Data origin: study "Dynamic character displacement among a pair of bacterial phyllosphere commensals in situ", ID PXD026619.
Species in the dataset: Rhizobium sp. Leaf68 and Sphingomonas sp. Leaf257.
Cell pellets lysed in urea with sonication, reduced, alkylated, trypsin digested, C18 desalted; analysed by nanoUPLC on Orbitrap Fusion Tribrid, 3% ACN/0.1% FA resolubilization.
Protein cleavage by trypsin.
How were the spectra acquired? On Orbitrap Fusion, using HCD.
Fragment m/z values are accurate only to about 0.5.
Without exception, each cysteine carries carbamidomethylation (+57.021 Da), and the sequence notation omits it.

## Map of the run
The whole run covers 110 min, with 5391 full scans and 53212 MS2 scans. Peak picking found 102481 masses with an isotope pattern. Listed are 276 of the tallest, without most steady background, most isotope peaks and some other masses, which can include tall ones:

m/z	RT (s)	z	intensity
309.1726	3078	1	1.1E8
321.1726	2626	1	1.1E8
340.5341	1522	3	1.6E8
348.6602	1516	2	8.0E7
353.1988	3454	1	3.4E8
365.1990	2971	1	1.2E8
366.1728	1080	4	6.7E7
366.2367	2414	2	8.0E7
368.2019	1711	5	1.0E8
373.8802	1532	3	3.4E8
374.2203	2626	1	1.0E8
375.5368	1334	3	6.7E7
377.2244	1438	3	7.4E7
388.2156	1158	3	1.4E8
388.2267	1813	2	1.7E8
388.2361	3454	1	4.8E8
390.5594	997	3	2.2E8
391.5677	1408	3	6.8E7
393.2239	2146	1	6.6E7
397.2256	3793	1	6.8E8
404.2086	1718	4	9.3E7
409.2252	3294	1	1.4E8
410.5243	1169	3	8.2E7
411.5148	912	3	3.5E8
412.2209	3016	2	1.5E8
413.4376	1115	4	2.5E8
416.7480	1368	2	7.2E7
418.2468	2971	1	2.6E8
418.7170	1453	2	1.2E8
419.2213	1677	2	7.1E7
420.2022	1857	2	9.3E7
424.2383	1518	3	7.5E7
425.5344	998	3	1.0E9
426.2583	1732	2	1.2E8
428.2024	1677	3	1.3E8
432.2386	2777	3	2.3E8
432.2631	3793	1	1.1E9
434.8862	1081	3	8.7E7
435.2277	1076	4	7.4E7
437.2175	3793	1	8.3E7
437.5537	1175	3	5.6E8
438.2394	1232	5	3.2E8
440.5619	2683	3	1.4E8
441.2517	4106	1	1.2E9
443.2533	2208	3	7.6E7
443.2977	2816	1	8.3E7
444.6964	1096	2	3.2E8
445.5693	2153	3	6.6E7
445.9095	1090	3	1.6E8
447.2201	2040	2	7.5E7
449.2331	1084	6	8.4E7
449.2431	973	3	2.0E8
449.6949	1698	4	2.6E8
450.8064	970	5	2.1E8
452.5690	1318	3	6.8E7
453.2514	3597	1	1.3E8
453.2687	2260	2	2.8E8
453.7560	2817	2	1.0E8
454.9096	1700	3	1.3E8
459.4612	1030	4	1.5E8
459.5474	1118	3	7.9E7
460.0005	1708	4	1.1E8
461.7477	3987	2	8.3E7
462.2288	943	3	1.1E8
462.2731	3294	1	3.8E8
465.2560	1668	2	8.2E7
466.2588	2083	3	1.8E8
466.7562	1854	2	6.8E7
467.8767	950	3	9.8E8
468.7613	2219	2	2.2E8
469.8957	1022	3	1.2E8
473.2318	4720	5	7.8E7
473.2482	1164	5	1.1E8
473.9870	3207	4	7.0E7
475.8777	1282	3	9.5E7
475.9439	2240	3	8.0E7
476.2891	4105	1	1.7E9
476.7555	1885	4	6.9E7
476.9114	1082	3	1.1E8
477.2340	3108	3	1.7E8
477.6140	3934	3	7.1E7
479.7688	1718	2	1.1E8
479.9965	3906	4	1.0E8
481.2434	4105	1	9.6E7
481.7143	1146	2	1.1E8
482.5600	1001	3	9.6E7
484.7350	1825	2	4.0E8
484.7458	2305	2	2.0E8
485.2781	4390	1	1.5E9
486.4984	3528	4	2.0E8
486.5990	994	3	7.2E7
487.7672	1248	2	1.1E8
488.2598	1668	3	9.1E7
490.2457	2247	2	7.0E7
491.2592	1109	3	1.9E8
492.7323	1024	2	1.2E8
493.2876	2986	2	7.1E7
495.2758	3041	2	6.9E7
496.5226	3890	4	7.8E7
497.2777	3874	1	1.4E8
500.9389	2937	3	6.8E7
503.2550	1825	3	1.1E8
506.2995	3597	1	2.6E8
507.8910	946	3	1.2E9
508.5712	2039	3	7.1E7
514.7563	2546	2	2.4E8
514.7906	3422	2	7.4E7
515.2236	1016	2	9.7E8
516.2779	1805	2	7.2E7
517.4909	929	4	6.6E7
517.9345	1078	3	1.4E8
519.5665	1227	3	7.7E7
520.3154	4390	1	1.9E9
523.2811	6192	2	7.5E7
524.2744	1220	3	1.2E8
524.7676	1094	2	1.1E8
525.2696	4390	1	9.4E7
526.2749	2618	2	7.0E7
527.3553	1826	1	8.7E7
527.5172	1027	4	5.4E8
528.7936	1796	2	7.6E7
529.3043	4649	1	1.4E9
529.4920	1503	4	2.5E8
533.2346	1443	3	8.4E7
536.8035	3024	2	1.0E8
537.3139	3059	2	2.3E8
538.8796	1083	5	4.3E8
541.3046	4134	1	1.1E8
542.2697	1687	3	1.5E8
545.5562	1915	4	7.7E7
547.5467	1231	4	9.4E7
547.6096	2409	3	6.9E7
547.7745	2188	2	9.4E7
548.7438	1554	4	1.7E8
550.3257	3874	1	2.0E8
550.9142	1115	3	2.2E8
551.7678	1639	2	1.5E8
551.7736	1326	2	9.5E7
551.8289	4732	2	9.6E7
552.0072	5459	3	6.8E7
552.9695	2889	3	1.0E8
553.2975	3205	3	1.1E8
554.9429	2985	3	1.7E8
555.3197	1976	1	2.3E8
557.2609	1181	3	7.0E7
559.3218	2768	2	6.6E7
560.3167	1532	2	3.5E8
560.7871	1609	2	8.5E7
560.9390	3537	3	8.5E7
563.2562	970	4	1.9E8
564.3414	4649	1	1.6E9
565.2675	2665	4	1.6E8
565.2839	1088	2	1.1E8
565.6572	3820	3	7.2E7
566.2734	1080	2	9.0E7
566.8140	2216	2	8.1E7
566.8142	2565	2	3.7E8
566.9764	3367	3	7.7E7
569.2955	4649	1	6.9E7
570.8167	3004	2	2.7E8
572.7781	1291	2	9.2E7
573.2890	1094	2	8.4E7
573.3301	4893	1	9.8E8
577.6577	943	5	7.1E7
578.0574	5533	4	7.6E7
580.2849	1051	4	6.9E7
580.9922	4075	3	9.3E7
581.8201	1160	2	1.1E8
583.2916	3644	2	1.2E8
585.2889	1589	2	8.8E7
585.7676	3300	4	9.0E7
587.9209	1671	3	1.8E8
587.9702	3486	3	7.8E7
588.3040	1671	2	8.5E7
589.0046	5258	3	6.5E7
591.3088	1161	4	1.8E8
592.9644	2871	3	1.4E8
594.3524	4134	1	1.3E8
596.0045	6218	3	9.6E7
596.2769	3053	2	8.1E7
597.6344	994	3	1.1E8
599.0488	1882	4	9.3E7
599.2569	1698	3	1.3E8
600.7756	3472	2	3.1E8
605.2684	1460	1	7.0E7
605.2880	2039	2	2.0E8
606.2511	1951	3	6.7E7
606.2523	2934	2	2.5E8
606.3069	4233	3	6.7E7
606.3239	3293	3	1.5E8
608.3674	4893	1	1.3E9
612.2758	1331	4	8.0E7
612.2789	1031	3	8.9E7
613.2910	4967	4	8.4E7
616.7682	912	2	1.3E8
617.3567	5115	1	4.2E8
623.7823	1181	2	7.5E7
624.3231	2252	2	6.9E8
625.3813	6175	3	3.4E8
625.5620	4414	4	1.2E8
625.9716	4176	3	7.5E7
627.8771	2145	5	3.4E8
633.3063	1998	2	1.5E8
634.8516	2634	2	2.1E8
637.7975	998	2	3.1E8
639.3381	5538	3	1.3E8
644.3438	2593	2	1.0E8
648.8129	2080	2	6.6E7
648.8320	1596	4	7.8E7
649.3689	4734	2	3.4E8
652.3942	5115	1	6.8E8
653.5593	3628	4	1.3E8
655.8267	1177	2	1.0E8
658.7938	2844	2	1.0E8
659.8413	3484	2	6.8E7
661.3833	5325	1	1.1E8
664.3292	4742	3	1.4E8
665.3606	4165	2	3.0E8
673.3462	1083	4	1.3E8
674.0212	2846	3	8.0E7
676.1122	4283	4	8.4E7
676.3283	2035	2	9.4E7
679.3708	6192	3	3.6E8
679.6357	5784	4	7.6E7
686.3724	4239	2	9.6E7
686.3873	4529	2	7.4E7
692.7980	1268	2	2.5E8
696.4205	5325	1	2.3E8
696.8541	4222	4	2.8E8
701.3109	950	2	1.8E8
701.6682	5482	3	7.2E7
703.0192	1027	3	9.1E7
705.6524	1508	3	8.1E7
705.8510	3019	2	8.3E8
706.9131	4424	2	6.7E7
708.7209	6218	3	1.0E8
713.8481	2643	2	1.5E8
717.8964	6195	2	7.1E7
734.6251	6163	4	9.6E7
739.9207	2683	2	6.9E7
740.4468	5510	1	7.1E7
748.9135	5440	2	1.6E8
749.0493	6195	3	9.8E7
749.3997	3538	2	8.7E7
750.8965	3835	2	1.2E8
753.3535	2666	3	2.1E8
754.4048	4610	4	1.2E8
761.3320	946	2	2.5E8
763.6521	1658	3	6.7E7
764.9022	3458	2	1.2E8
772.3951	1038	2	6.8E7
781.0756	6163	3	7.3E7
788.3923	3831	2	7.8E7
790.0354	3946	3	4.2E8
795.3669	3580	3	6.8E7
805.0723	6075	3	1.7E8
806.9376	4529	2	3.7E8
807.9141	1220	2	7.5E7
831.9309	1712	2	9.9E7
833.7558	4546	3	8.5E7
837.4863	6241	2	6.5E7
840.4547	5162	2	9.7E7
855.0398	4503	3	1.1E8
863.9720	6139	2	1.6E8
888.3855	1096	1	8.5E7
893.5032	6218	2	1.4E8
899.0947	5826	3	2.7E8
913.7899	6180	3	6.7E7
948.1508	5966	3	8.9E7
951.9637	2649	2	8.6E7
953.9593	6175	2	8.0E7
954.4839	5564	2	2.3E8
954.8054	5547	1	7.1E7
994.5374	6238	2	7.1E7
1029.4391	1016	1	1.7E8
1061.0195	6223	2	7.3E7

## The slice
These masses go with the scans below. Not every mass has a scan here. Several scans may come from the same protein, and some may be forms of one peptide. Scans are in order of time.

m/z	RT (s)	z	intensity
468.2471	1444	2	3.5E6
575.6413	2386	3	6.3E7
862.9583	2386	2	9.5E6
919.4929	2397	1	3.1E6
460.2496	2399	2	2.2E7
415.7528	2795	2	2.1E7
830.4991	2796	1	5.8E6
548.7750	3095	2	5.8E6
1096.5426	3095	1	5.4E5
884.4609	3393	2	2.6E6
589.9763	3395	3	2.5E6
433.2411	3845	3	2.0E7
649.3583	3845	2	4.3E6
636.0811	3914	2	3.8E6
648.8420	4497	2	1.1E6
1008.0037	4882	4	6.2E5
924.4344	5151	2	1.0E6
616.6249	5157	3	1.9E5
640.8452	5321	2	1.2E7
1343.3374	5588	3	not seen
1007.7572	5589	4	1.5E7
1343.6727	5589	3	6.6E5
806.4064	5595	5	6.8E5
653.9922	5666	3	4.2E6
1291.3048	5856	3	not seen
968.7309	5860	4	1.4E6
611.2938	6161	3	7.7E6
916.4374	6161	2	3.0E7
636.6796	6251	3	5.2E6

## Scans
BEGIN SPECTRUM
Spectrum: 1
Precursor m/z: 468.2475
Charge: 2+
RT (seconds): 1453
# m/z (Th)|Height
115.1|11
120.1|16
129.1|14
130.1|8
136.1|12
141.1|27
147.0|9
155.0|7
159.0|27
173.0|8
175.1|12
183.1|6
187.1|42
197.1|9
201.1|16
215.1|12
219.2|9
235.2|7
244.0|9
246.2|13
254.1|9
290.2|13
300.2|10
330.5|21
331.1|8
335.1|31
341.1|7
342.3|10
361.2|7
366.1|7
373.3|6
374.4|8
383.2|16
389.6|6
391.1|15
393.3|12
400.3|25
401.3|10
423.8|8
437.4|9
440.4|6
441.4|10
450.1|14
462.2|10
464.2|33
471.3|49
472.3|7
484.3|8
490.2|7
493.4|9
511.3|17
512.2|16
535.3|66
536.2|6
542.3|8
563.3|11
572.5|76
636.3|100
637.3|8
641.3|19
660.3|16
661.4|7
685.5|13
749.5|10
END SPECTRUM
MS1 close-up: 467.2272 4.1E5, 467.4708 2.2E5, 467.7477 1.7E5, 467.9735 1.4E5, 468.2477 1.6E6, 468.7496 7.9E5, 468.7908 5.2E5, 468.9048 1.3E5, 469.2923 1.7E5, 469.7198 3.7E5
Candidate sequences: {"ADITAAM[+15.9949]VK": "very high"}
Protein: Elongation factor Ts (tsf, A0ABU5LW71, Sphingomonas sanguinis)
Ions assigned: 129.1 y1-H2O; 147.0 y1; 159.0 a2; 187.1 b2; 246.2 y2; 300.2 b3; 373.3 a4; 383.2 b4-H2O; 393.3 y3; 464.2 y4; 472.3 b5; 535.3 y5; 536.2 y5 iso1; 636.3 y6; 637.3 y6 iso1; 749.5 y7

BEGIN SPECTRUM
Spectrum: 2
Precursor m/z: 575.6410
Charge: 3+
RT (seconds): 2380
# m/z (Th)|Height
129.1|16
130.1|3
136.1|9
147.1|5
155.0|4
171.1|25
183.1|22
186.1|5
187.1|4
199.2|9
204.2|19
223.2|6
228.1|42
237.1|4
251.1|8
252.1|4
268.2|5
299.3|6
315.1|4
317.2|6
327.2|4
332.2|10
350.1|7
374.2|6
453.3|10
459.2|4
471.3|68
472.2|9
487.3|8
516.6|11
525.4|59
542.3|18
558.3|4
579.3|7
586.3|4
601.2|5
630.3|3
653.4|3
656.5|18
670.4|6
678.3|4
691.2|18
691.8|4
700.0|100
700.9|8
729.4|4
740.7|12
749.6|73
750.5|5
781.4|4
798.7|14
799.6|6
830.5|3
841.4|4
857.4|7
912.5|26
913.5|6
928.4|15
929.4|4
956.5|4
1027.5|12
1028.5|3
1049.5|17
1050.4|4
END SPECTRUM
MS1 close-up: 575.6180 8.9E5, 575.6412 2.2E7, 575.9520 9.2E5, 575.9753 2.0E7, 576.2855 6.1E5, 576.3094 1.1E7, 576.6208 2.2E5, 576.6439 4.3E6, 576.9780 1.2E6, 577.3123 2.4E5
Candidate sequences: {"GAVVSYVHNQQAPGLGK": "very high"}
Protein: Elongation factor Ts (tsf, A0ABU5LW71, Sphingomonas sanguinis)
Ions assigned: 129.1 b2; 136.1 imm. Y; 147.1 y1; 204.2 y2; 228.1 b3; 317.2 y3; 327.2 b4; 374.2 y4; 453.3 y5-H2O; 471.3 y5; 472.2 y5 iso1; 525.4 y10^2; 542.3 y6; 653.4 y7-NH3; 656.5 y12^2; 670.4 y7; 700.0 y13^2; 740.7 y14-H2O^2; 749.6 y14^2; 912.5 y9; 913.5 y9 iso1; 1049.5 y10; 1050.4 y10 iso1

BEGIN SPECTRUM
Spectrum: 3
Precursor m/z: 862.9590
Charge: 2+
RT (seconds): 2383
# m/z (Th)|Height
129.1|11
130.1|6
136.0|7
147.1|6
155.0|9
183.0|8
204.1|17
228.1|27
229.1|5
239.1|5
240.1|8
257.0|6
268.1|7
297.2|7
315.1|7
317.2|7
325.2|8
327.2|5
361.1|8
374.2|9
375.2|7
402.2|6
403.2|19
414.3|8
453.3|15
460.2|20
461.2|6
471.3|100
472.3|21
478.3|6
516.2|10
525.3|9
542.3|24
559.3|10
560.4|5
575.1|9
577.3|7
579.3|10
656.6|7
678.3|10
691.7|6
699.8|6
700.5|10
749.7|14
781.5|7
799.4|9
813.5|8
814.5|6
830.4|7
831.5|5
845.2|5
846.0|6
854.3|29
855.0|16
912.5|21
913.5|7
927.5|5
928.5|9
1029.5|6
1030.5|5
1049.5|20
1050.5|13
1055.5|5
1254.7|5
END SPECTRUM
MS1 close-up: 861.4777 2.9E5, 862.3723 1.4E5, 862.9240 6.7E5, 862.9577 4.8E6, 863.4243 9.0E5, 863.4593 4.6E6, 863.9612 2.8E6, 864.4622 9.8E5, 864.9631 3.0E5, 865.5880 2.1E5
The same neutral mass as scan 2, in a different charge state and at about the same time. Shared peaks include that scan's y4, y5, y6, y9, y10, y12^2, y13^2 and y14^2.
Candidate sequences: {"GAVVSYVHNQQAPGLGK": "very high"}
Protein: Elongation factor Ts (tsf, A0ABU5LW71, Sphingomonas sanguinis)
Ions assigned: 129.1 b2; 136.0 imm. Y; 147.1 y1; 204.1 y2; 228.1 b3; 317.2 y3; 327.2 b4; 374.2 y4; 414.3 b5; 453.3 y5-H2O; 471.3 y5; 472.3 y5 iso1; 525.3 y6-NH3 or y10^2; 542.3 y6; 559.3 b6-H2O; 560.4 b6-H2O iso1; 575.1 y11^2; 577.3 b6; 656.6 y12^2; 699.8 y13^2; 749.7 y14^2; 799.4 y15^2; 813.5 b8; 854.3 prec-H2O^2; 912.5 y9; 913.5 y9 iso1; 927.5 b9; 1049.5 y10; 1050.5 y10 iso1; 1055.5 b10; 1254.7 b12

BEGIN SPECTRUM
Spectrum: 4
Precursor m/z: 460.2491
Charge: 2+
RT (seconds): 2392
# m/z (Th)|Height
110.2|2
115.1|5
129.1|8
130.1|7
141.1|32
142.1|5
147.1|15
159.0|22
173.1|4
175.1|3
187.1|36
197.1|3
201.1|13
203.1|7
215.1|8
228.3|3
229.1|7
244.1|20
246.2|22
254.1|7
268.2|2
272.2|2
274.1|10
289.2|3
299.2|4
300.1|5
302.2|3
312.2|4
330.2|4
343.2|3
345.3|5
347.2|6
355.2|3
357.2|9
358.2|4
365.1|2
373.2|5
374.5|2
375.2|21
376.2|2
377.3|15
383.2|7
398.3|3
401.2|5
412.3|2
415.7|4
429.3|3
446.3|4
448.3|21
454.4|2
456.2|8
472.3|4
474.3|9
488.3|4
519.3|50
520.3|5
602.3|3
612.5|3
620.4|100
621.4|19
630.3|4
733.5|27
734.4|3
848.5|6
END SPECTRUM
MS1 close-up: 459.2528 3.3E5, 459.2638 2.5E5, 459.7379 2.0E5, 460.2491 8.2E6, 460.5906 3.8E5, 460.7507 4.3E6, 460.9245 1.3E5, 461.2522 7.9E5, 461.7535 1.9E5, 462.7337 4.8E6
Relative to scan 1, the neutral mass is about 16.00 Da lighter. Recurring here: scan 1's b2, b3, b5, y1 and y2. Shifted by that mass: that scan's y3 to 377.3, y4 to 448.3, y5 to 519.3, y6 to 620.4, y7 to 733.5.
Candidate sequences: {"ADITAAMVK": "very high"}
Protein: Elongation factor Ts (tsf, A0ABU5LW71, Sphingomonas sanguinis)
Ions assigned: 129.1 y1-H2O; 147.1 y1; 159.0 a2; 187.1 b2; 228.3 y2-H2O; 246.2 y2; 272.2 a3; 300.1 b3; 373.2 a4; 377.3 y3; 383.2 b4-H2O; 401.2 b4; 448.3 y4; 472.3 b5; 519.3 y5; 520.3 y5 iso1; 602.3 y6-H2O; 620.4 y6; 621.4 y6 iso1; 733.5 y7; 734.4 y7 iso1; 848.5 y8

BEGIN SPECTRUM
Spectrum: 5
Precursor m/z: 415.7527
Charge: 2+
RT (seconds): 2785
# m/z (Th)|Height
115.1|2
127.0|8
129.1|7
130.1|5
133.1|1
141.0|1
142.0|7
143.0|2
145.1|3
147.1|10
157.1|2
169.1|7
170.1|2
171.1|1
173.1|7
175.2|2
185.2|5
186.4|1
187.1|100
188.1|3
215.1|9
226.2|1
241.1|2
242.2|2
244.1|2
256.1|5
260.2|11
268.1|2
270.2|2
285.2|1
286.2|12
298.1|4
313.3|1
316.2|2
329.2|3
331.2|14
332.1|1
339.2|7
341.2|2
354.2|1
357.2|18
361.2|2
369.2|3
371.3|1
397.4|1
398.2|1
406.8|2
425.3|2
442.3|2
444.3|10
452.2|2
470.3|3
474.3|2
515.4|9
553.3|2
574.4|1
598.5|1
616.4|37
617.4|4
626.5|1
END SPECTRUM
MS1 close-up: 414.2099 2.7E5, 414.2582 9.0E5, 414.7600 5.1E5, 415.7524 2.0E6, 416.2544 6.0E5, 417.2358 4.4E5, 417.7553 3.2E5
Candidate sequences: {"DVTAIALK": "very high"}
Protein: Elongation factor Ts (tsf, A0ABU5LW71, Sphingomonas sanguinis)
Ions assigned: 129.1 y1-H2O; 147.1 y1; 187.1 a2; 215.1 b2; 260.2 y2; 298.1 b3-H2O; 331.2 y3; 369.2 b4-H2O; 444.3 y4; 515.4 y5; 616.4 y6; 617.4 y6 iso1

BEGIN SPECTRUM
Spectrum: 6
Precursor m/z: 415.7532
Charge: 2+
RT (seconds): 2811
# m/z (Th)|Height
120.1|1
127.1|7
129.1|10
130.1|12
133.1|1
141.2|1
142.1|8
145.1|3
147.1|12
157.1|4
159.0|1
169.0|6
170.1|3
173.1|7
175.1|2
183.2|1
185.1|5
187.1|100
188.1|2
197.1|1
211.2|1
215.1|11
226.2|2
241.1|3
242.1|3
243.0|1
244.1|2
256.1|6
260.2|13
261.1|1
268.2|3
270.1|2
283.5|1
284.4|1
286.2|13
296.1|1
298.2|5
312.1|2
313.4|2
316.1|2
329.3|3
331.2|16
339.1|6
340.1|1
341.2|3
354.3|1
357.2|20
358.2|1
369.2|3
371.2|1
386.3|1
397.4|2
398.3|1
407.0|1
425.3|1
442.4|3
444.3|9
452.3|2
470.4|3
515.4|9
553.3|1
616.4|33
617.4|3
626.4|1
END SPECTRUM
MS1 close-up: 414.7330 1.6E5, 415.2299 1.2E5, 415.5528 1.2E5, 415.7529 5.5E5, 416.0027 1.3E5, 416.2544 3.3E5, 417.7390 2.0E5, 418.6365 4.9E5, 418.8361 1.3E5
Same precursor as scan 5 and at about the same time. Recurring here: that scan's b2, y1, y2, y3, y4, y5 and y6.
Candidate sequences: {"DVTAIALK": "very high"}
Protein: Elongation factor Ts (tsf, A0ABU5LW71, Sphingomonas sanguinis)
Ions assigned: 129.1 y1-H2O; 130.1 y1-NH3; 147.1 y1; 187.1 a2; 215.1 b2; 260.2 y2; 298.2 b3-H2O; 331.2 y3; 369.2 b4-H2O; 444.3 y4; 515.4 y5; 616.4 y6; 617.4 y6 iso1

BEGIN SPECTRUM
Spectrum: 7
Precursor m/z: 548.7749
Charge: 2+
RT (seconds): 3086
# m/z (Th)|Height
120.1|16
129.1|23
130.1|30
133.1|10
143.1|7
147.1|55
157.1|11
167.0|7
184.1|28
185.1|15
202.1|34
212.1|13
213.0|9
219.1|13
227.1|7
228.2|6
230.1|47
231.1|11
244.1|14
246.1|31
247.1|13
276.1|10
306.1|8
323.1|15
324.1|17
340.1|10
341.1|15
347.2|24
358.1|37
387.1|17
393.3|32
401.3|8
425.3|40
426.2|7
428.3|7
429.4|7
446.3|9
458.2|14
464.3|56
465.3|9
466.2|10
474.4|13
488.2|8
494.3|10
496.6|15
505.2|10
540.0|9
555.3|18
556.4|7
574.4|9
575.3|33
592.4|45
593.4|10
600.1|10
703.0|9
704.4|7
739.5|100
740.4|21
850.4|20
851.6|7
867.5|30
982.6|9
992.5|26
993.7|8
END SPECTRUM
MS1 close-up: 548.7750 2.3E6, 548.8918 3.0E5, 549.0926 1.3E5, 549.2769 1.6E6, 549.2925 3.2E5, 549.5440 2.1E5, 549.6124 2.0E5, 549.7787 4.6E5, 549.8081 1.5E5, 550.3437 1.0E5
Candidate sequences: {"NDQFQAFVK": "very high"}
Protein: Elongation factor Ts (tsf, A0ABU5LW71, Sphingomonas sanguinis)
Ions assigned: 120.1 imm. F; 129.1 y1-H2O; 130.1 y1-NH3; 147.1 y1; 202.1 a2; 212.1 b2-H2O; 230.1 b2; 246.1 y2; 340.1 b3-H2O; 341.1 b3-NH3; 358.1 b3; 393.3 y3; 464.3 y4; 465.3 y4 iso1; 488.2 b4-NH3; 505.2 b4; 540.0 prec-H2O^2; 574.4 y5-H2O; 575.3 y5-NH3; 592.4 y5; 593.4 y5 iso1; 704.4 b6; 739.5 y6; 740.4 y6 iso1; 867.5 y7; 982.6 y8

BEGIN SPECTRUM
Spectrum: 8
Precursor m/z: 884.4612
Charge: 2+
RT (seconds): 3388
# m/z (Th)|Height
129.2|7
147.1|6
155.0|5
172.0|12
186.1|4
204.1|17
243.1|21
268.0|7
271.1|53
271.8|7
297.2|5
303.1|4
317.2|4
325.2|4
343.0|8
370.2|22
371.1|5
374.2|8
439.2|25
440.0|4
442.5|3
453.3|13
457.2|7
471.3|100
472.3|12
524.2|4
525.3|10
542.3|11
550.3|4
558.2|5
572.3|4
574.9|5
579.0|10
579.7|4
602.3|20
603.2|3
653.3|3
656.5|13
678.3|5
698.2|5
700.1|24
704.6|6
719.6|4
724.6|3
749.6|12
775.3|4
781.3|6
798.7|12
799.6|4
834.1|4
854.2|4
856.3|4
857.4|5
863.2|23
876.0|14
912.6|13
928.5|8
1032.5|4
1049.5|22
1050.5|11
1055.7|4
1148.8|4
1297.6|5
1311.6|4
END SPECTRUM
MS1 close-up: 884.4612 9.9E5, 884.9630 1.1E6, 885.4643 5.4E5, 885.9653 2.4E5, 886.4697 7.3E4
Compared with scan 3, the neutral mass is about 43.00 Da heavier. The peaks in common include scan 3's y5, y6, y9, y10, y11^2, y12^2, y13^2 and y14^2. Moved by the same mass: scan 3's b2 to 172.0, b3 to 271.1, b4 to 370.2, b5 to 457.2, b8 to 856.3.
Candidate sequences: {"[+43.0058]-GAVVSYVHNQQAPGLGK": "high"}
Protein: Elongation factor Ts (tsf, A0ABU5LW71, Sphingomonas sanguinis)
Ions assigned: 129.2 y1-H2O; 147.1 y1; 155.0 b2-NH3; 172.0 b2; 186.1 y2-H2O; 204.1 y2; 243.1 a3; 271.1 b3; 317.2 y3; 370.2 b4; 371.1 b4 iso1; 374.2 y4; 439.2 b5-H2O; 440.0 b5-H2O iso1; 453.3 y5-H2O; 457.2 b5; 471.3 y5; 472.3 y5 iso1; 524.2 y6-H2O; 525.3 y6-NH3 or y10^2; 542.3 y6; 574.9 y11^2; 602.3 b6-H2O; 603.2 b6-H2O iso1; 653.3 y7-NH3; 656.5 y12^2; 700.1 y13^2; 749.6 y14^2; 781.3 y8-NH3; 856.3 b8; 912.6 y9; 1032.5 y10-NH3; 1049.5 y10; 1050.5 y10 iso1; 1297.6 b12; 1311.6 y12

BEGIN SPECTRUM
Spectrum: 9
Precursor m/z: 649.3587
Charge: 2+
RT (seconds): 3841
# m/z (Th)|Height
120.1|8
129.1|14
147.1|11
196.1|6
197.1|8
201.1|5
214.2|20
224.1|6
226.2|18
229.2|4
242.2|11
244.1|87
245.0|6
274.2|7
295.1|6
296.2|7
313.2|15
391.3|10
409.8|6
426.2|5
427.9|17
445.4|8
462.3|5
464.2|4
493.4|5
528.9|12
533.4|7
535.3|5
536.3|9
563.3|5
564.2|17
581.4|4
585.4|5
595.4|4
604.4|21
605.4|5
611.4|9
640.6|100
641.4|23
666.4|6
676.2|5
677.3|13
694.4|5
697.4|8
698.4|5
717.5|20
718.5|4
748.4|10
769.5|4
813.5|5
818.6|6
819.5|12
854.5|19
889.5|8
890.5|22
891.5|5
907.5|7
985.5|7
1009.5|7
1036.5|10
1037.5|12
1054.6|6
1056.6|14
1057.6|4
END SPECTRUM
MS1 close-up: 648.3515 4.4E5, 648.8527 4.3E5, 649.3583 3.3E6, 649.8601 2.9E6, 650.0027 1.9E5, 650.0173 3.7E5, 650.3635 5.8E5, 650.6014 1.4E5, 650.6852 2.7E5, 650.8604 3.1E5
Candidate sequences: {"QLAMHIAAAFPK": "very high"}
Protein: Elongation factor Ts (tsf, A0ABU5LW71, Sphingomonas sanguinis)
Ions assigned: 120.1 imm. F; 129.1 y1-H2O; 147.1 y1; 214.2 a2; 224.1 b2-H2O; 226.2 y2-H2O; 242.2 b2; 244.1 y2; 295.1 b3-H2O; 296.2 b3-NH3; 313.2 b3; 391.3 y3; 426.2 b4-H2O; 427.9 y8^2; 462.3 y4; 493.4 y9^2; 528.9 y10^2; 533.4 y5; 563.3 b5-H2O; 564.2 b5-NH3; 581.4 b5; 585.4 y11^2; 604.4 y6; 605.4 y6 iso1; 640.6 prec-H2O^2; 666.4 a6; 677.3 b6-NH3; 694.4 b6; 717.5 y7; 718.5 y7 iso1; 748.4 b7-NH3; 819.5 b8-NH3; 854.5 y8; 889.5 b9-H2O; 890.5 b9-NH3; 891.5 b9-NH3 iso1; 907.5 b9; 985.5 y9; 1036.5 b10-H2O; 1037.5 b10-NH3; 1054.6 b10; 1056.6 y10; 1057.6 y10 iso1

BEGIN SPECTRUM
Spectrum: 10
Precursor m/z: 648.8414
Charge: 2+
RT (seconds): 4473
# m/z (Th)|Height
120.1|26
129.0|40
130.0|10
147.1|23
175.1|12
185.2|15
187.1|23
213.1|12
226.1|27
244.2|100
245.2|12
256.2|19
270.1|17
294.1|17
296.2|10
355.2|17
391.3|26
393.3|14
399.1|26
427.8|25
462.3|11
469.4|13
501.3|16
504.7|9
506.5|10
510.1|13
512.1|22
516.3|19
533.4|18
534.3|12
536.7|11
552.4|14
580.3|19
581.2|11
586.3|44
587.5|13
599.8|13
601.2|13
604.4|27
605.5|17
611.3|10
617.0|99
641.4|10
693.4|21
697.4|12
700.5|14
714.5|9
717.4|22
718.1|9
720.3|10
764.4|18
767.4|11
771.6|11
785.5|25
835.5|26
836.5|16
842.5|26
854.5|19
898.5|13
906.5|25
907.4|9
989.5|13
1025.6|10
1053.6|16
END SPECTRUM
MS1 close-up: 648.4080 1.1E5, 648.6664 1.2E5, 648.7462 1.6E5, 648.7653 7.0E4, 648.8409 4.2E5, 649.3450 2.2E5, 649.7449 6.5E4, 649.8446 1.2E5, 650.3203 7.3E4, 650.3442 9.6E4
Relative to scan 9, this peptide measures about 1.03 Da lighter. Shared peaks include scan 9's y2, y3, y4, y5, y6, y7, y8 and y8^2.
Candidate sequences: {"[-17.0265]-QLAM[+15.9949]HIAAAFPK": "very high"}
Protein: Elongation factor Ts (tsf, A0ABU5LW71, Sphingomonas sanguinis)
Ions assigned: 120.1 imm. F; 129.0 y1-H2O; 147.1 y1; 244.2 y2; 296.2 b3; 391.3 y3; 427.8 y8^2; 462.3 y4; 501.3 y9^2; 516.3 y5-NH3; 533.4 y5; 580.3 b5; 604.4 y6; 693.4 b6; 700.5 y7-NH3; 717.4 y7; 764.4 b7; 835.5 b8; 836.5 b8 iso1; 854.5 y8; 906.5 b9; 907.4 b9 iso1; 1025.6 a10; 1053.6 b10

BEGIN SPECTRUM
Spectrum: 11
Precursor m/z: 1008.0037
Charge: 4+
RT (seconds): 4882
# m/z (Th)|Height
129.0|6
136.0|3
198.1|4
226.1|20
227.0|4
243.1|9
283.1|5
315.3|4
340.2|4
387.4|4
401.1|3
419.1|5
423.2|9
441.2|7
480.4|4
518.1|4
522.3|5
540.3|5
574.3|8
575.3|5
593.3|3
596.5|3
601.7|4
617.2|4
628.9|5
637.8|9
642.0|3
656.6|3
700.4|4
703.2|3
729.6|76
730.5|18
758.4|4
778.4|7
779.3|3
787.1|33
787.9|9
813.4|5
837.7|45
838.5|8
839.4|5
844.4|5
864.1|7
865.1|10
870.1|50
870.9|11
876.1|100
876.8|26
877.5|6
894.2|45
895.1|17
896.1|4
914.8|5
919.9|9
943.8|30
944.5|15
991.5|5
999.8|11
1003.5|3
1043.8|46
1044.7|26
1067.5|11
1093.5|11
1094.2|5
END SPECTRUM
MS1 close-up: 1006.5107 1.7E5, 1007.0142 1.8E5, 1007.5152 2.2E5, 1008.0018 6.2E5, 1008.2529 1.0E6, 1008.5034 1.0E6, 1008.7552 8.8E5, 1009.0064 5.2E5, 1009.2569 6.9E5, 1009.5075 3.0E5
Candidate sequences: {"TSDDVEALKNEAMPQGGTVAEVLTN[+0.9840]NVATIGENQSLRR": "low", "TSDDVEALKNEAMPQGGTVAEVLTNN[+0.9840]VATIGENQSLRR": "very low", "TSDDVEALKNEAMPQGGTVAEVLTNNVATIGEN[+0.9840]QSLRR": "very low"}
Protein: a variant or close relative of Elongation factor Ts (tsf, A0ABU5LW71, Sphingomonas sanguinis)
Ions assigned under the best match: 401.1 b4-H2O; 419.1 b4; 518.1 b5; 637.8 b12^2; 729.6 y13^2; 787.1 y14^2; 813.4 b8-H2O; 837.7 y15^2 or y24-H2O^3; 876.1 y25^3; 894.2 y16^2; 919.9 y26^3; 1043.8 y19^2; 1093.5 y20^2

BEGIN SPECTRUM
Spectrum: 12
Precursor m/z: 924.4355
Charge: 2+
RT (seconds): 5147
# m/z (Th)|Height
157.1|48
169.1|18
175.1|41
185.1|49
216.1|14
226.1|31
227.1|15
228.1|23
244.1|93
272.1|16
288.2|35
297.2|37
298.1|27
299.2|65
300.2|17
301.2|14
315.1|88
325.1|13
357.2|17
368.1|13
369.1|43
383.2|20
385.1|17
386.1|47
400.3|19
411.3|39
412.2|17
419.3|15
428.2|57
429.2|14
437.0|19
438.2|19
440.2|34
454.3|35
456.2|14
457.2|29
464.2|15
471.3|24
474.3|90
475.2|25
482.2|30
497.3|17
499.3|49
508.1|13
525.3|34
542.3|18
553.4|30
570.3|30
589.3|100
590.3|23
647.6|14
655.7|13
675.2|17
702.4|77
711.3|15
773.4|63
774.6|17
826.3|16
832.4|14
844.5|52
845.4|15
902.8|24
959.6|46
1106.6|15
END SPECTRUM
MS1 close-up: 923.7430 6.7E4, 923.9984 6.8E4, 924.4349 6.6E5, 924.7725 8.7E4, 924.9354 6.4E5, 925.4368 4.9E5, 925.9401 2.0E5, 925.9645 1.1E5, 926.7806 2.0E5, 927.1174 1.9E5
Candidate sequences: {"ALNEAAGDM[+15.9949]DAALDWLR": "very high"}
Protein: Elongation factor Ts (tsf, A0ABU5LW71, Sphingomonas sanguinis)
Ions assigned: 157.1 a2; 175.1 y1; 185.1 b2; 288.2 y2; 299.2 b3; 400.3 a4; 428.2 b4; 429.2 b4 iso1; 457.2 y3-NH3; 471.3 a5; 474.3 y3; 475.2 y3 iso1; 482.2 b5-NH3; 499.3 b5; 542.3 a6; 570.3 b6; 589.3 y4; 590.3 y4 iso1; 702.4 y5; 773.4 y6; 774.6 y6 iso1; 832.4 y15^2; 844.5 y7; 845.4 y7 iso1; 959.6 y8; 1106.6 y9

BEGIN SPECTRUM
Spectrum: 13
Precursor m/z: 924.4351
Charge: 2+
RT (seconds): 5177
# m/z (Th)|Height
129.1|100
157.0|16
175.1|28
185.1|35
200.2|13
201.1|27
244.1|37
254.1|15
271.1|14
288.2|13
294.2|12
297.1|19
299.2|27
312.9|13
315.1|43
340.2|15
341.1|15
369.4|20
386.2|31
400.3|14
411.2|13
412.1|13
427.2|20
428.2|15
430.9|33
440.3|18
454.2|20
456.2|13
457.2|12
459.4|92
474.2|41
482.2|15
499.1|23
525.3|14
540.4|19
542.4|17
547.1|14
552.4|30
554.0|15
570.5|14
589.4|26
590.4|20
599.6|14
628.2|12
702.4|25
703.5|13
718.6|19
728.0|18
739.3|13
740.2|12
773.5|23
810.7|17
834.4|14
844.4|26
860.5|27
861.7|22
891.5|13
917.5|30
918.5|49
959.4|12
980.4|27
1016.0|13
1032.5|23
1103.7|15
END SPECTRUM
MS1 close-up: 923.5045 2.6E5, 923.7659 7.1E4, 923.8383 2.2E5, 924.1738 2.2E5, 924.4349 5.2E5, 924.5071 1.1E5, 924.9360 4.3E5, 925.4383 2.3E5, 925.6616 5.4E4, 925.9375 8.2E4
The same precursor as scan 12 and at about the same time. Recurring here: scan 12's y1, y2, y3, y4, y5, y6, y7 and y8.
Candidate sequences: {"ALNEAAGDM[+15.9949]DAALDWLR": "very high"}
Protein: Elongation factor Ts (tsf, A0ABU5LW71, Sphingomonas sanguinis)
Ions assigned: 157.0 y1-H2O or a2; 175.1 y1; 185.1 b2; 271.1 a3 or y2-NH3; 288.2 y2; 299.2 b3; 400.3 a4; 411.2 b4-NH3; 428.2 b4; 456.2 y3-H2O; 474.2 y3; 482.2 b5-NH3; 499.1 b5; 554.0 y9^2; 589.4 y4; 702.4 y5; 703.5 y5 iso1; 773.5 y6; 844.4 y7; 959.4 y8

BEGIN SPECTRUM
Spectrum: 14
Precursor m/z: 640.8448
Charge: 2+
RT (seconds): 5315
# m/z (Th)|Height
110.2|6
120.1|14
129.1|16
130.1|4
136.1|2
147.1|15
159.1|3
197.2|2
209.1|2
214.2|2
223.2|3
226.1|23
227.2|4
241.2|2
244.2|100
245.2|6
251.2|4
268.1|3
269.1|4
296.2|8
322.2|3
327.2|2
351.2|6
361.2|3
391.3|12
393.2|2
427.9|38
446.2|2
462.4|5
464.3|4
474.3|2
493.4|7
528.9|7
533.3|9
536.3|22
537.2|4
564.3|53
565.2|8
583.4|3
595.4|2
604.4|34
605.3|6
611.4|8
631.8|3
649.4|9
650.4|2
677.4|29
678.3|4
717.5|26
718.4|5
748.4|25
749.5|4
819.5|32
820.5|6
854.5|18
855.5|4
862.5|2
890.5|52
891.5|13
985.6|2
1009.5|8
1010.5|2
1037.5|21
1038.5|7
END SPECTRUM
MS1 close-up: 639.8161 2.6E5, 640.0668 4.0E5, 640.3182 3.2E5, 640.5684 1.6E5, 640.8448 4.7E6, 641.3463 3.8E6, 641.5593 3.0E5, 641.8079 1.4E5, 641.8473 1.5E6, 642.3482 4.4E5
Against scan 10, the neutral mass is about 15.99 Da lighter. Recurring here: that scan's y2, y3, y4, y5, y6, y7, y8 and y8^2. Shifted by that mass: that scan's b5 to 564.3, b6 to 677.4, b7 to 748.4, b8 to 819.5, b9 to 890.5.
Candidate sequences: {"[-17.0265]-QLAMHIAAAFPK": "very high"}
Protein: Elongation factor Ts (tsf, A0ABU5LW71, Sphingomonas sanguinis)
Ions assigned: 110.2 imm. H; 120.1 imm. F; 129.1 y1-H2O; 147.1 y1; 197.2 a2; 226.1 y2-H2O; 244.2 y2; 268.1 a3; 296.2 b3; 391.3 y3; 427.9 y8^2; 462.4 y4; 493.4 y9^2; 528.9 y10^2; 533.3 y5; 536.3 a5; 564.3 b5; 565.2 b5 iso1; 604.4 y6; 605.3 y6 iso1; 631.8 prec-H2O^2; 649.4 a6; 677.4 b6; 678.3 b6 iso1; 717.5 y7; 718.4 y7 iso1; 748.4 b7; 749.5 b7 iso1; 819.5 b8; 820.5 b8 iso1; 854.5 y8; 855.5 y8 iso1; 890.5 b9; 891.5 b9 iso1; 1009.5 a10; 1037.5 b10

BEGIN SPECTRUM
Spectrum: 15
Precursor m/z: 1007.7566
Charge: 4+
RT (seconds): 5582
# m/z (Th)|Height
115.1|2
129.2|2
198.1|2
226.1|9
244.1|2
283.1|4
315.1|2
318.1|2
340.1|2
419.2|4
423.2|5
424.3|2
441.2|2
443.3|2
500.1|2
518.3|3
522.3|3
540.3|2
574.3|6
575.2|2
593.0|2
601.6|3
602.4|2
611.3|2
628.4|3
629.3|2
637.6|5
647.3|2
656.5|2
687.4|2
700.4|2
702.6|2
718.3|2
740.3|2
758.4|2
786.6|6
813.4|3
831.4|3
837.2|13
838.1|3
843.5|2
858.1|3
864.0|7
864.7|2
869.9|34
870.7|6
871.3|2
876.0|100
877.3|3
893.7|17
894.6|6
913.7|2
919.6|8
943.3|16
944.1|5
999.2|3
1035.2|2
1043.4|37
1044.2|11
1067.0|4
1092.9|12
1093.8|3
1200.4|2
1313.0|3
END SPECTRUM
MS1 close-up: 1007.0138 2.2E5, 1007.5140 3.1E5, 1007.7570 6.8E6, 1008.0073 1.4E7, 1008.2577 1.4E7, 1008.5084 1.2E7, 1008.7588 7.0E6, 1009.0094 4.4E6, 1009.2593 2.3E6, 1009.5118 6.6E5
Candidate sequences: {"TSDDVEALKNEAMPQGGTVAEVLTNNVATIGENQSLRR": "high"}
Protein: a variant or close relative of Elongation factor Ts (tsf, A0ABU5LW71, Sphingomonas sanguinis)
Ions assigned: 419.2 b4; 500.1 b5-H2O; 518.3 b5; 637.6 b12^2; 647.3 b6; 786.6 y14^2; 813.4 b8-H2O; 831.4 b8; 837.2 y15^2 or y24-H2O^3; 869.9 y25-H2O^3 or y25-NH3^3; 876.0 y25^3; 893.7 y16^2; 919.6 y26^3; 943.3 y17^2 or y27^3; 1043.4 y19^2; 1092.9 y20^2; 1200.4 y23^2; 1313.0 y25^2

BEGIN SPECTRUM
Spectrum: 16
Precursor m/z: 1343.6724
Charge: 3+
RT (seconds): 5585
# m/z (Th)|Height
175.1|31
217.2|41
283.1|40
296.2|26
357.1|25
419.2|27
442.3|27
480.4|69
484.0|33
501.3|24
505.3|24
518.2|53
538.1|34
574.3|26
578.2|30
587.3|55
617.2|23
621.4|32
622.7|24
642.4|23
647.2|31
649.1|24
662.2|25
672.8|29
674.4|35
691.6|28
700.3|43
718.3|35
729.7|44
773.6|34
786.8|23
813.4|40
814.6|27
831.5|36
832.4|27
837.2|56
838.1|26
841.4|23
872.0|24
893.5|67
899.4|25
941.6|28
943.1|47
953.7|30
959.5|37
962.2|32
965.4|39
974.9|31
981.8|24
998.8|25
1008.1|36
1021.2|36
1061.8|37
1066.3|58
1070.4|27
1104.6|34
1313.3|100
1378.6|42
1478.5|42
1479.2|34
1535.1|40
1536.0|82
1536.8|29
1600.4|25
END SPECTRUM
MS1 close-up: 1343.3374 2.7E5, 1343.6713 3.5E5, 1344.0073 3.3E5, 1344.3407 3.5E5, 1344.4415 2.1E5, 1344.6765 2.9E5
Candidate sequences: {"TSDDVEALKNEAMPQGGTVAEVLTNNVATIGENQSLRR as its M+1 isotope": "low", "TSDDVEALKNEAMPQGGTVAEVLTN[+0.9840]NVATIGENQSLRR": "very low", "TSDDVEALKNEAMPQGGTVAEVLTNN[+0.9840]VATIGENQSLRR": "very low"}
Protein: a variant or close relative of Elongation factor Ts (tsf, A0ABU5LW71, Sphingomonas sanguinis)
Ions assigned under the best match: 175.1 y1; 419.2 b4; 480.4 b9^2 or y8^2; 518.2 b5; 587.3 y10^2; 622.7 y11^2; 642.4 y5-NH3; 647.2 b6; 718.3 b7; 773.6 y6; 831.5 b8; 893.5 y16^2; 941.6 y8-H2O or b9-H2O; 943.1 y27^3 or y17^2; 959.5 y8 or b9; 1008.1 b20^2; 1104.6 y31^3; 1378.6 y26^2; 1478.5 y28^2; 1479.2 b29^2; 1535.1 y29^2 or b30^2

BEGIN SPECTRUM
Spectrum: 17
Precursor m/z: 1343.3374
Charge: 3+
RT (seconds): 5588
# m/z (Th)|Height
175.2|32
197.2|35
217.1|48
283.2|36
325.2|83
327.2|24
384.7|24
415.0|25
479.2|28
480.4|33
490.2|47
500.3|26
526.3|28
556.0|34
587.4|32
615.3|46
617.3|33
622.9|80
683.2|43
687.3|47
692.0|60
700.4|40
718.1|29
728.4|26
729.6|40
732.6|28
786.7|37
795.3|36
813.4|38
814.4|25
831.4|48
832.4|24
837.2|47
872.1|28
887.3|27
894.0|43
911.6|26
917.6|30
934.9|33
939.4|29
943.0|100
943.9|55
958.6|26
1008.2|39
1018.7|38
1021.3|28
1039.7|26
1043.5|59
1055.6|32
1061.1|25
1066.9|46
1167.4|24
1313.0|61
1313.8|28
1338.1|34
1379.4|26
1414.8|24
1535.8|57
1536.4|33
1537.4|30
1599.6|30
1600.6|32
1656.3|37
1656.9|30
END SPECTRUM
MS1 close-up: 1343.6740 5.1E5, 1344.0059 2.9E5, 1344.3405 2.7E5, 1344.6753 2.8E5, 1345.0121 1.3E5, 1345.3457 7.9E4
The same neutral mass as scan 15, at another charge and at about the same time. Shared peaks include scan 15's b8, y19^2 and y25^2.
Candidate sequences: {"TSDDVEALKNEAMPQGGTVAEVLTNNVATIGENQSLRR": "high"}
Protein: a variant or close relative of Elongation factor Ts (tsf, A0ABU5LW71, Sphingomonas sanguinis)
Ions assigned: 175.2 y1; 480.4 b9^2 or y8^2; 500.3 b5-H2O; 587.4 y10^2; 622.9 y11^2; 718.1 b7; 729.6 y13^2; 831.4 b8; 832.4 b8 iso1; 943.0 y27^3 or y17^2; 1008.2 b20^2; 1043.5 y19^2; 1066.9 y30^3; 1313.0 y25^2; 1599.6 y30^2; 1656.3 y31^2

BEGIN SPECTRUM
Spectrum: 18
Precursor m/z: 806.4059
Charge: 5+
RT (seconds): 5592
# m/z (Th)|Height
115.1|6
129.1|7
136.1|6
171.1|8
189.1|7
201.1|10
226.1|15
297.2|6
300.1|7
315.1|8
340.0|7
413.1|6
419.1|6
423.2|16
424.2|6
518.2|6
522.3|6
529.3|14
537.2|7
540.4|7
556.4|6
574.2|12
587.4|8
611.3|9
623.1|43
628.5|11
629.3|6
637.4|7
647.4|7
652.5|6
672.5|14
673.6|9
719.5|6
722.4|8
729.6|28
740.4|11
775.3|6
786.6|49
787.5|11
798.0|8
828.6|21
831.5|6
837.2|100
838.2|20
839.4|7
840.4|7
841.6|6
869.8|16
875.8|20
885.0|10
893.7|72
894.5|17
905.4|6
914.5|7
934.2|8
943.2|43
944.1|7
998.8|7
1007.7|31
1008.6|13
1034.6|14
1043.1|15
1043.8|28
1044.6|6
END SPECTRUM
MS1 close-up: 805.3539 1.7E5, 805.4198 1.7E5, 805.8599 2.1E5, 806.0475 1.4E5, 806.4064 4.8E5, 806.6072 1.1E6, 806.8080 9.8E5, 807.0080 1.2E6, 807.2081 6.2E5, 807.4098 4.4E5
Same neutral mass as scan 17, at another charge and at about the same time. The peaks in common include that scan's b8, y10^2, y11^2, y13^2 and y19^2.
Candidate sequences: {"TSDDVEALKNEAMPQGGTVAEVLTNNVATIGENQSLRR": "high"}
Protein: a variant or close relative of Elongation factor Ts (tsf, A0ABU5LW71, Sphingomonas sanguinis)
Ions assigned: 171.1 b2-H2O; 189.1 b2; 419.1 b4; 518.2 b5; 587.4 y10^2; 623.1 y11^2; 637.4 b12^2; 647.4 b6; 672.5 y12^2; 729.6 y13^2; 786.6 y14^2; 831.5 b8; 837.2 y15^2; 875.8 y25^3; 893.7 y16^2; 943.2 y27^3 or y17^2; 1007.7 y18^2 or b20^2; 1043.1 y19^2

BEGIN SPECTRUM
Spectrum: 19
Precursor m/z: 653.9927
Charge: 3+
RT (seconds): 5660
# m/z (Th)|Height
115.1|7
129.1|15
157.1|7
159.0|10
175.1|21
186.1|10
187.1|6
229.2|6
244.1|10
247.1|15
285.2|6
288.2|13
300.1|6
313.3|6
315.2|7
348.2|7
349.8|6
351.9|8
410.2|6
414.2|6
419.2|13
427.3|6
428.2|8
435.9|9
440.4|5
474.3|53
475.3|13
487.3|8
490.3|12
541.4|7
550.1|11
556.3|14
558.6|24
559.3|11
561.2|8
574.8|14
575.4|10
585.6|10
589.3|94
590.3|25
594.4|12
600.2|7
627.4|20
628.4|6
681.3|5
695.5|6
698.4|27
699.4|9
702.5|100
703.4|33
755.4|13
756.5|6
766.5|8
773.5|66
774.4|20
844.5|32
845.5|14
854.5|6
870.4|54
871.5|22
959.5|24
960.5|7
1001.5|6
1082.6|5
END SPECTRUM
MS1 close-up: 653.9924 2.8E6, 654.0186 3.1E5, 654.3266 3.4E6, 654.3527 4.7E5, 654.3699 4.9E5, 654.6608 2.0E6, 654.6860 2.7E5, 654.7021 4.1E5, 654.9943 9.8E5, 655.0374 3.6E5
Compared with scan 12, the neutral mass is about 112.10 Da heavier. Shared peaks include that scan's y1, y2, y3, y4, y5, y6, y7 and y8.
Candidate sequences: {"KALNEAAGDMDAALDWLR": "very high"}
Protein: Elongation factor Ts (tsf, A0ABU5LW71, Sphingomonas sanguinis)
Ions assigned: 159.0 imm. W; 175.1 y1; 285.2 a3; 288.2 y2; 313.3 b3; 349.8 b7^2; 351.9 y5^2; 410.2 b4-NH3; 427.3 b4; 435.9 b9^2; 474.3 y3; 475.3 y3 iso1; 556.3 b5; 589.3 y4; 590.3 y4 iso1; 594.4 b12^2 or y10-H2O^2; 627.4 b6; 628.4 b6 iso1; 698.4 b7; 699.4 b7 iso1; 702.5 y5; 703.4 y5 iso1; 755.4 b8; 773.5 y6; 774.4 y6 iso1; 844.5 y7; 845.5 y7 iso1; 870.4 b9; 871.5 b9 iso1; 959.5 y8; 960.5 y8 iso1; 1001.5 b10

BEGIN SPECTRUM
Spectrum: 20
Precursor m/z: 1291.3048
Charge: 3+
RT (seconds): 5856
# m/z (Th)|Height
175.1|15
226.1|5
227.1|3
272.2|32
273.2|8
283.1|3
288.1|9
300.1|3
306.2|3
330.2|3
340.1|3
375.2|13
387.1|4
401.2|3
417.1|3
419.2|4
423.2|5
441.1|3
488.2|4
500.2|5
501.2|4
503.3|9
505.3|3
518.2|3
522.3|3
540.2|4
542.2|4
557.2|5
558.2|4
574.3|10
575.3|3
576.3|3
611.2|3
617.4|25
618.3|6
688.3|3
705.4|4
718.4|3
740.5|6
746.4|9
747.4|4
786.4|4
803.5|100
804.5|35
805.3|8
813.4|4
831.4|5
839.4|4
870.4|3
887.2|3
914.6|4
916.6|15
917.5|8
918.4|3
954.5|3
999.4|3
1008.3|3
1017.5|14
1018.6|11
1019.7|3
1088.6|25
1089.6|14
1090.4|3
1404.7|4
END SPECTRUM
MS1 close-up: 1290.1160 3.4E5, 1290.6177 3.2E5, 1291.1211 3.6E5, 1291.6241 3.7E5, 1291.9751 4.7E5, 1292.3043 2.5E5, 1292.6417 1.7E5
Compared with scan 17, the neutral mass is about 156.10 Da lighter. Recurring here: that scan's b7, b8 and y1.
Candidate sequences: {"TSDDVEALKNEAMPQGGTVAEVLTNNVATIGENQSLR": "high"}
Protein: a variant or close relative of Elongation factor Ts (tsf, A0ABU5LW71, Sphingomonas sanguinis)
Ions assigned: 175.1 y1; 288.1 y2; 375.2 y3; 401.2 b4-H2O; 419.2 b4; 500.2 b5-H2O; 503.3 y4; 518.2 b5; 617.4 y5; 618.3 y5 iso1; 718.4 b7; 746.4 y6; 747.4 y6 iso1; 786.4 y7-NH3; 803.5 y7; 804.5 y7 iso1; 813.4 b8-H2O; 831.4 b8; 916.6 y8; 917.5 y8 iso1; 1017.5 y9; 1018.6 y9 iso1; 1088.6 y10; 1089.6 y10 iso1; 1404.7 b13

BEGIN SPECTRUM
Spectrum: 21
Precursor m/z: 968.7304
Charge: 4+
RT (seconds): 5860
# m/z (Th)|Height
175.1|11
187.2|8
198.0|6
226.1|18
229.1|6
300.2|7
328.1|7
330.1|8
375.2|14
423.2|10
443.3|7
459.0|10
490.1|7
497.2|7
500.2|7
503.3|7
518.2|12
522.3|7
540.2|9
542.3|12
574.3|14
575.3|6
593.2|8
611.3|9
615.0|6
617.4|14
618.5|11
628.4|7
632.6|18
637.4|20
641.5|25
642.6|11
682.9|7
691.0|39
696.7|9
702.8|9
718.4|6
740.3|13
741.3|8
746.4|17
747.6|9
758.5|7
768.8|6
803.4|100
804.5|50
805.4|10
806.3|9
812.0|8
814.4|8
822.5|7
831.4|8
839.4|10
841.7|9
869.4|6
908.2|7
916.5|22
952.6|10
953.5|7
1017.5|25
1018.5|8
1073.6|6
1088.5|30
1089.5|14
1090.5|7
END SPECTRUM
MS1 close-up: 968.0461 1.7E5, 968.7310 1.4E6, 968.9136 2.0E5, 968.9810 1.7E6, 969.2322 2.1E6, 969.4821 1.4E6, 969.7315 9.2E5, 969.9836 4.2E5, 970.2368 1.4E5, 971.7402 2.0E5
The same neutral mass as scan 20, in a different charge state and at about the same time. Recurring here: that scan's y3, y4, y5, y6, y7, y8, y9 and y10.
Candidate sequences: {"TSDDVEALKNEAMPQGGTVAEVLTNNVATIGENQSLR": "high"}
Protein: a variant or close relative of Elongation factor Ts (tsf, A0ABU5LW71, Sphingomonas sanguinis)
Ions assigned: 175.1 y1; 375.2 y3; 459.0 y8^2; 500.2 b5-H2O; 503.3 y4; 518.2 b5; 617.4 y5; 637.4 b12^2; 702.8 b13^2; 718.4 b7; 746.4 y6; 803.4 y7; 804.5 y7 iso1; 831.4 b8; 916.5 y8; 1017.5 y9; 1018.5 y9 iso1; 1073.6 b10; 1088.5 y10; 1089.5 y10 iso1

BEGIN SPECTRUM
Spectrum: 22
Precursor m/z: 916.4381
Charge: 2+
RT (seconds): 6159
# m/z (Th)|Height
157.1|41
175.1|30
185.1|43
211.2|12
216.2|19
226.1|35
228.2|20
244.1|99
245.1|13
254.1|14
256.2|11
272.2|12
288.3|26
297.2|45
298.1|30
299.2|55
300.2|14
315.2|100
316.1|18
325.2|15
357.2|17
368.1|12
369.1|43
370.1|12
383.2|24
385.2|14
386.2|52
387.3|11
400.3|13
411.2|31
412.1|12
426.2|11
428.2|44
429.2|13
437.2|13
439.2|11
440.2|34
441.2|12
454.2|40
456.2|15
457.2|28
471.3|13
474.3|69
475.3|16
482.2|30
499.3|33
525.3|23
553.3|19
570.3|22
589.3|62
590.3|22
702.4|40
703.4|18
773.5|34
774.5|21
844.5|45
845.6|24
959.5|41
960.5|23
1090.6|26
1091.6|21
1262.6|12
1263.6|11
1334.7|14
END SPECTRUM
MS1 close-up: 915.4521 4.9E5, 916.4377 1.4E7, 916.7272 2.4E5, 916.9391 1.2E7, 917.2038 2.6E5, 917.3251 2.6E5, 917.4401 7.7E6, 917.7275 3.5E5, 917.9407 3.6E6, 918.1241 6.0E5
Compared with scan 13, the neutral mass is about 15.99 Da lighter. The peaks in common include that scan's y1, y2, y3, y4, y5, y6, y7 and y8.
Candidate sequences: {"ALNEAAGDMDAALDWLR": "very high"}
Protein: Elongation factor Ts (tsf, A0ABU5LW71, Sphingomonas sanguinis)
Ions assigned: 157.1 a2; 175.1 y1; 185.1 b2; 288.3 y2; 299.2 b3; 400.3 a4; 411.2 b4-NH3; 428.2 b4; 429.2 b4 iso1; 457.2 y3-NH3; 471.3 a5; 474.3 y3; 475.3 y3 iso1; 482.2 b5-NH3; 499.3 b5; 553.3 b6-NH3; 570.3 b6; 589.3 y4; 590.3 y4 iso1; 702.4 y5; 703.4 y5 iso1; 773.5 y6; 774.5 y6 iso1; 844.5 y7; 845.6 y7 iso1; 959.5 y8; 960.5 y8 iso1; 1090.6 y9; 1091.6 y9 iso1; 1262.6 y11; 1263.6 y11 iso1

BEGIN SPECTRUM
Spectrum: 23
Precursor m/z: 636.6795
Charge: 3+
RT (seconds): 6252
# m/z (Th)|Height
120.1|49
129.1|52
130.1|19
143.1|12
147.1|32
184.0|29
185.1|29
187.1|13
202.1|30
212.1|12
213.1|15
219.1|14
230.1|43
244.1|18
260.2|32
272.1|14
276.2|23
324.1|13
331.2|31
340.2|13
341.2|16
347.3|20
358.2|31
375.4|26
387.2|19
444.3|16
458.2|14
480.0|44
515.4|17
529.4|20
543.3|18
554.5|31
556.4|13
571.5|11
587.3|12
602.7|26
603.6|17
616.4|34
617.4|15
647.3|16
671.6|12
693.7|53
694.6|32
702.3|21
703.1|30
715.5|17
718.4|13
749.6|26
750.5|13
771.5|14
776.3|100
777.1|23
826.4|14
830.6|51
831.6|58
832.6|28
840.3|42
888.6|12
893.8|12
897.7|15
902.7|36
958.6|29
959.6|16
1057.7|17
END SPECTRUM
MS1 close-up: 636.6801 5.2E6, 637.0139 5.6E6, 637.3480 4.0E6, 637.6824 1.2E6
Against scan 7, this peptide measures about 811.48 Da heavier. Recurring here: scan 7's b2, b3 and y1. Shifted by that mass: scan 7's y2 to 1057.7 (y10 here).
Candidate sequences: {"NDQFQAFVKDVTAIALK": "very high"}
Protein: Elongation factor Ts (tsf, A0ABU5LW71, Sphingomonas sanguinis)
Ions assigned: 120.1 imm. F; 129.1 y1-H2O; 147.1 y1; 202.1 a2; 212.1 b2-H2O; 230.1 b2; 260.2 y2; 331.2 y3; 340.2 b3-H2O; 341.2 b3-NH3; 358.2 b3; 444.3 y4; 480.0 y9^2; 515.4 y5; 529.4 y10^2; 616.4 y6; 617.4 y6 iso1; 702.3 y13^2; 715.5 y7; 776.3 y14^2; 830.6 y8; 840.3 y15^2; 888.6 y16-H2O^2; 897.7 y16^2; 958.6 y9; 959.6 y9 iso1; 1057.7 y10

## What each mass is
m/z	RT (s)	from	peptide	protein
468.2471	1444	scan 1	ADITAAM[+15.9949]VK	tsf
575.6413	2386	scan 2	GAVVSYVHNQQAPGLGK	tsf
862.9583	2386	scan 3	GAVVSYVHNQQAPGLGK	tsf
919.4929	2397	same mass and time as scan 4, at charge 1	ADITAAMVK	tsf
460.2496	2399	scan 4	ADITAAMVK	tsf
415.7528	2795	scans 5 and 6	DVTAIALK	tsf
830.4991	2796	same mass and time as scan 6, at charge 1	DVTAIALK	tsf
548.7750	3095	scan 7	NDQFQAFVK	tsf
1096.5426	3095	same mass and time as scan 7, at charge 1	NDQFQAFVK	tsf
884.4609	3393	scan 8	[+43.0058]-GAVVSYVHNQQAPGLGK	tsf
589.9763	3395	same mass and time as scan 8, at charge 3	[+43.0058]-GAVVSYVHNQQAPGLGK	tsf
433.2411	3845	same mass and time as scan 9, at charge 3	QLAMHIAAAFPK	tsf
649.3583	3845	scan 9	QLAMHIAAAFPK	tsf
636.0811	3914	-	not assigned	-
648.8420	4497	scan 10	[-17.0265]-QLAM[+15.9949]HIAAAFPK	tsf
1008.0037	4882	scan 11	TSDDVEALKNEAMPQGGTVAEVLTN[+0.9840]NVATIGENQSLRR (site uncertain)	a variant or close relative of tsf
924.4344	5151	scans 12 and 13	ALNEAAGDM[+15.9949]DAALDWLR	tsf
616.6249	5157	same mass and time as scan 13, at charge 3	ALNEAAGDM[+15.9949]DAALDWLR	tsf
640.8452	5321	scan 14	[-17.0265]-QLAMHIAAAFPK	tsf
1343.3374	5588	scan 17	TSDDVEALKNEAMPQGGTVAEVLTNNVATIGENQSLRR	a variant or close relative of tsf
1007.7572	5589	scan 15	TSDDVEALKNEAMPQGGTVAEVLTNNVATIGENQSLRR	a variant or close relative of tsf
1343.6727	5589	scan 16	TSDDVEALKNEAMPQGGTVAEVLTNNVATIGENQSLRR as its M+1 isotope (uncertain)	a variant or close relative of tsf
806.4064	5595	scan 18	TSDDVEALKNEAMPQGGTVAEVLTNNVATIGENQSLRR	a variant or close relative of tsf
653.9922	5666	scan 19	KALNEAAGDMDAALDWLR	tsf
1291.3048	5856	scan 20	TSDDVEALKNEAMPQGGTVAEVLTNNVATIGENQSLR	a variant or close relative of tsf
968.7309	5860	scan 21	TSDDVEALKNEAMPQGGTVAEVLTNNVATIGENQSLR	a variant or close relative of tsf
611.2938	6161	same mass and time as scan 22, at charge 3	ALNEAAGDMDAALDWLR	tsf
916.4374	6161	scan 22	ALNEAAGDMDAALDWLR	tsf
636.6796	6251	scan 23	NDQFQAFVKDVTAIALK	tsf

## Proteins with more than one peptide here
- Scans 1, 2, 3, 4, 5, 6, 7, 8, 9, 10, 11, 12, 13, 14, 15, 16, 17, 18, 19, 20, 21, 22 and 23: 10 peptides of Elongation factor Ts (tsf, A0ABU5LW71, Sphingomonas sanguinis) or of its close relatives.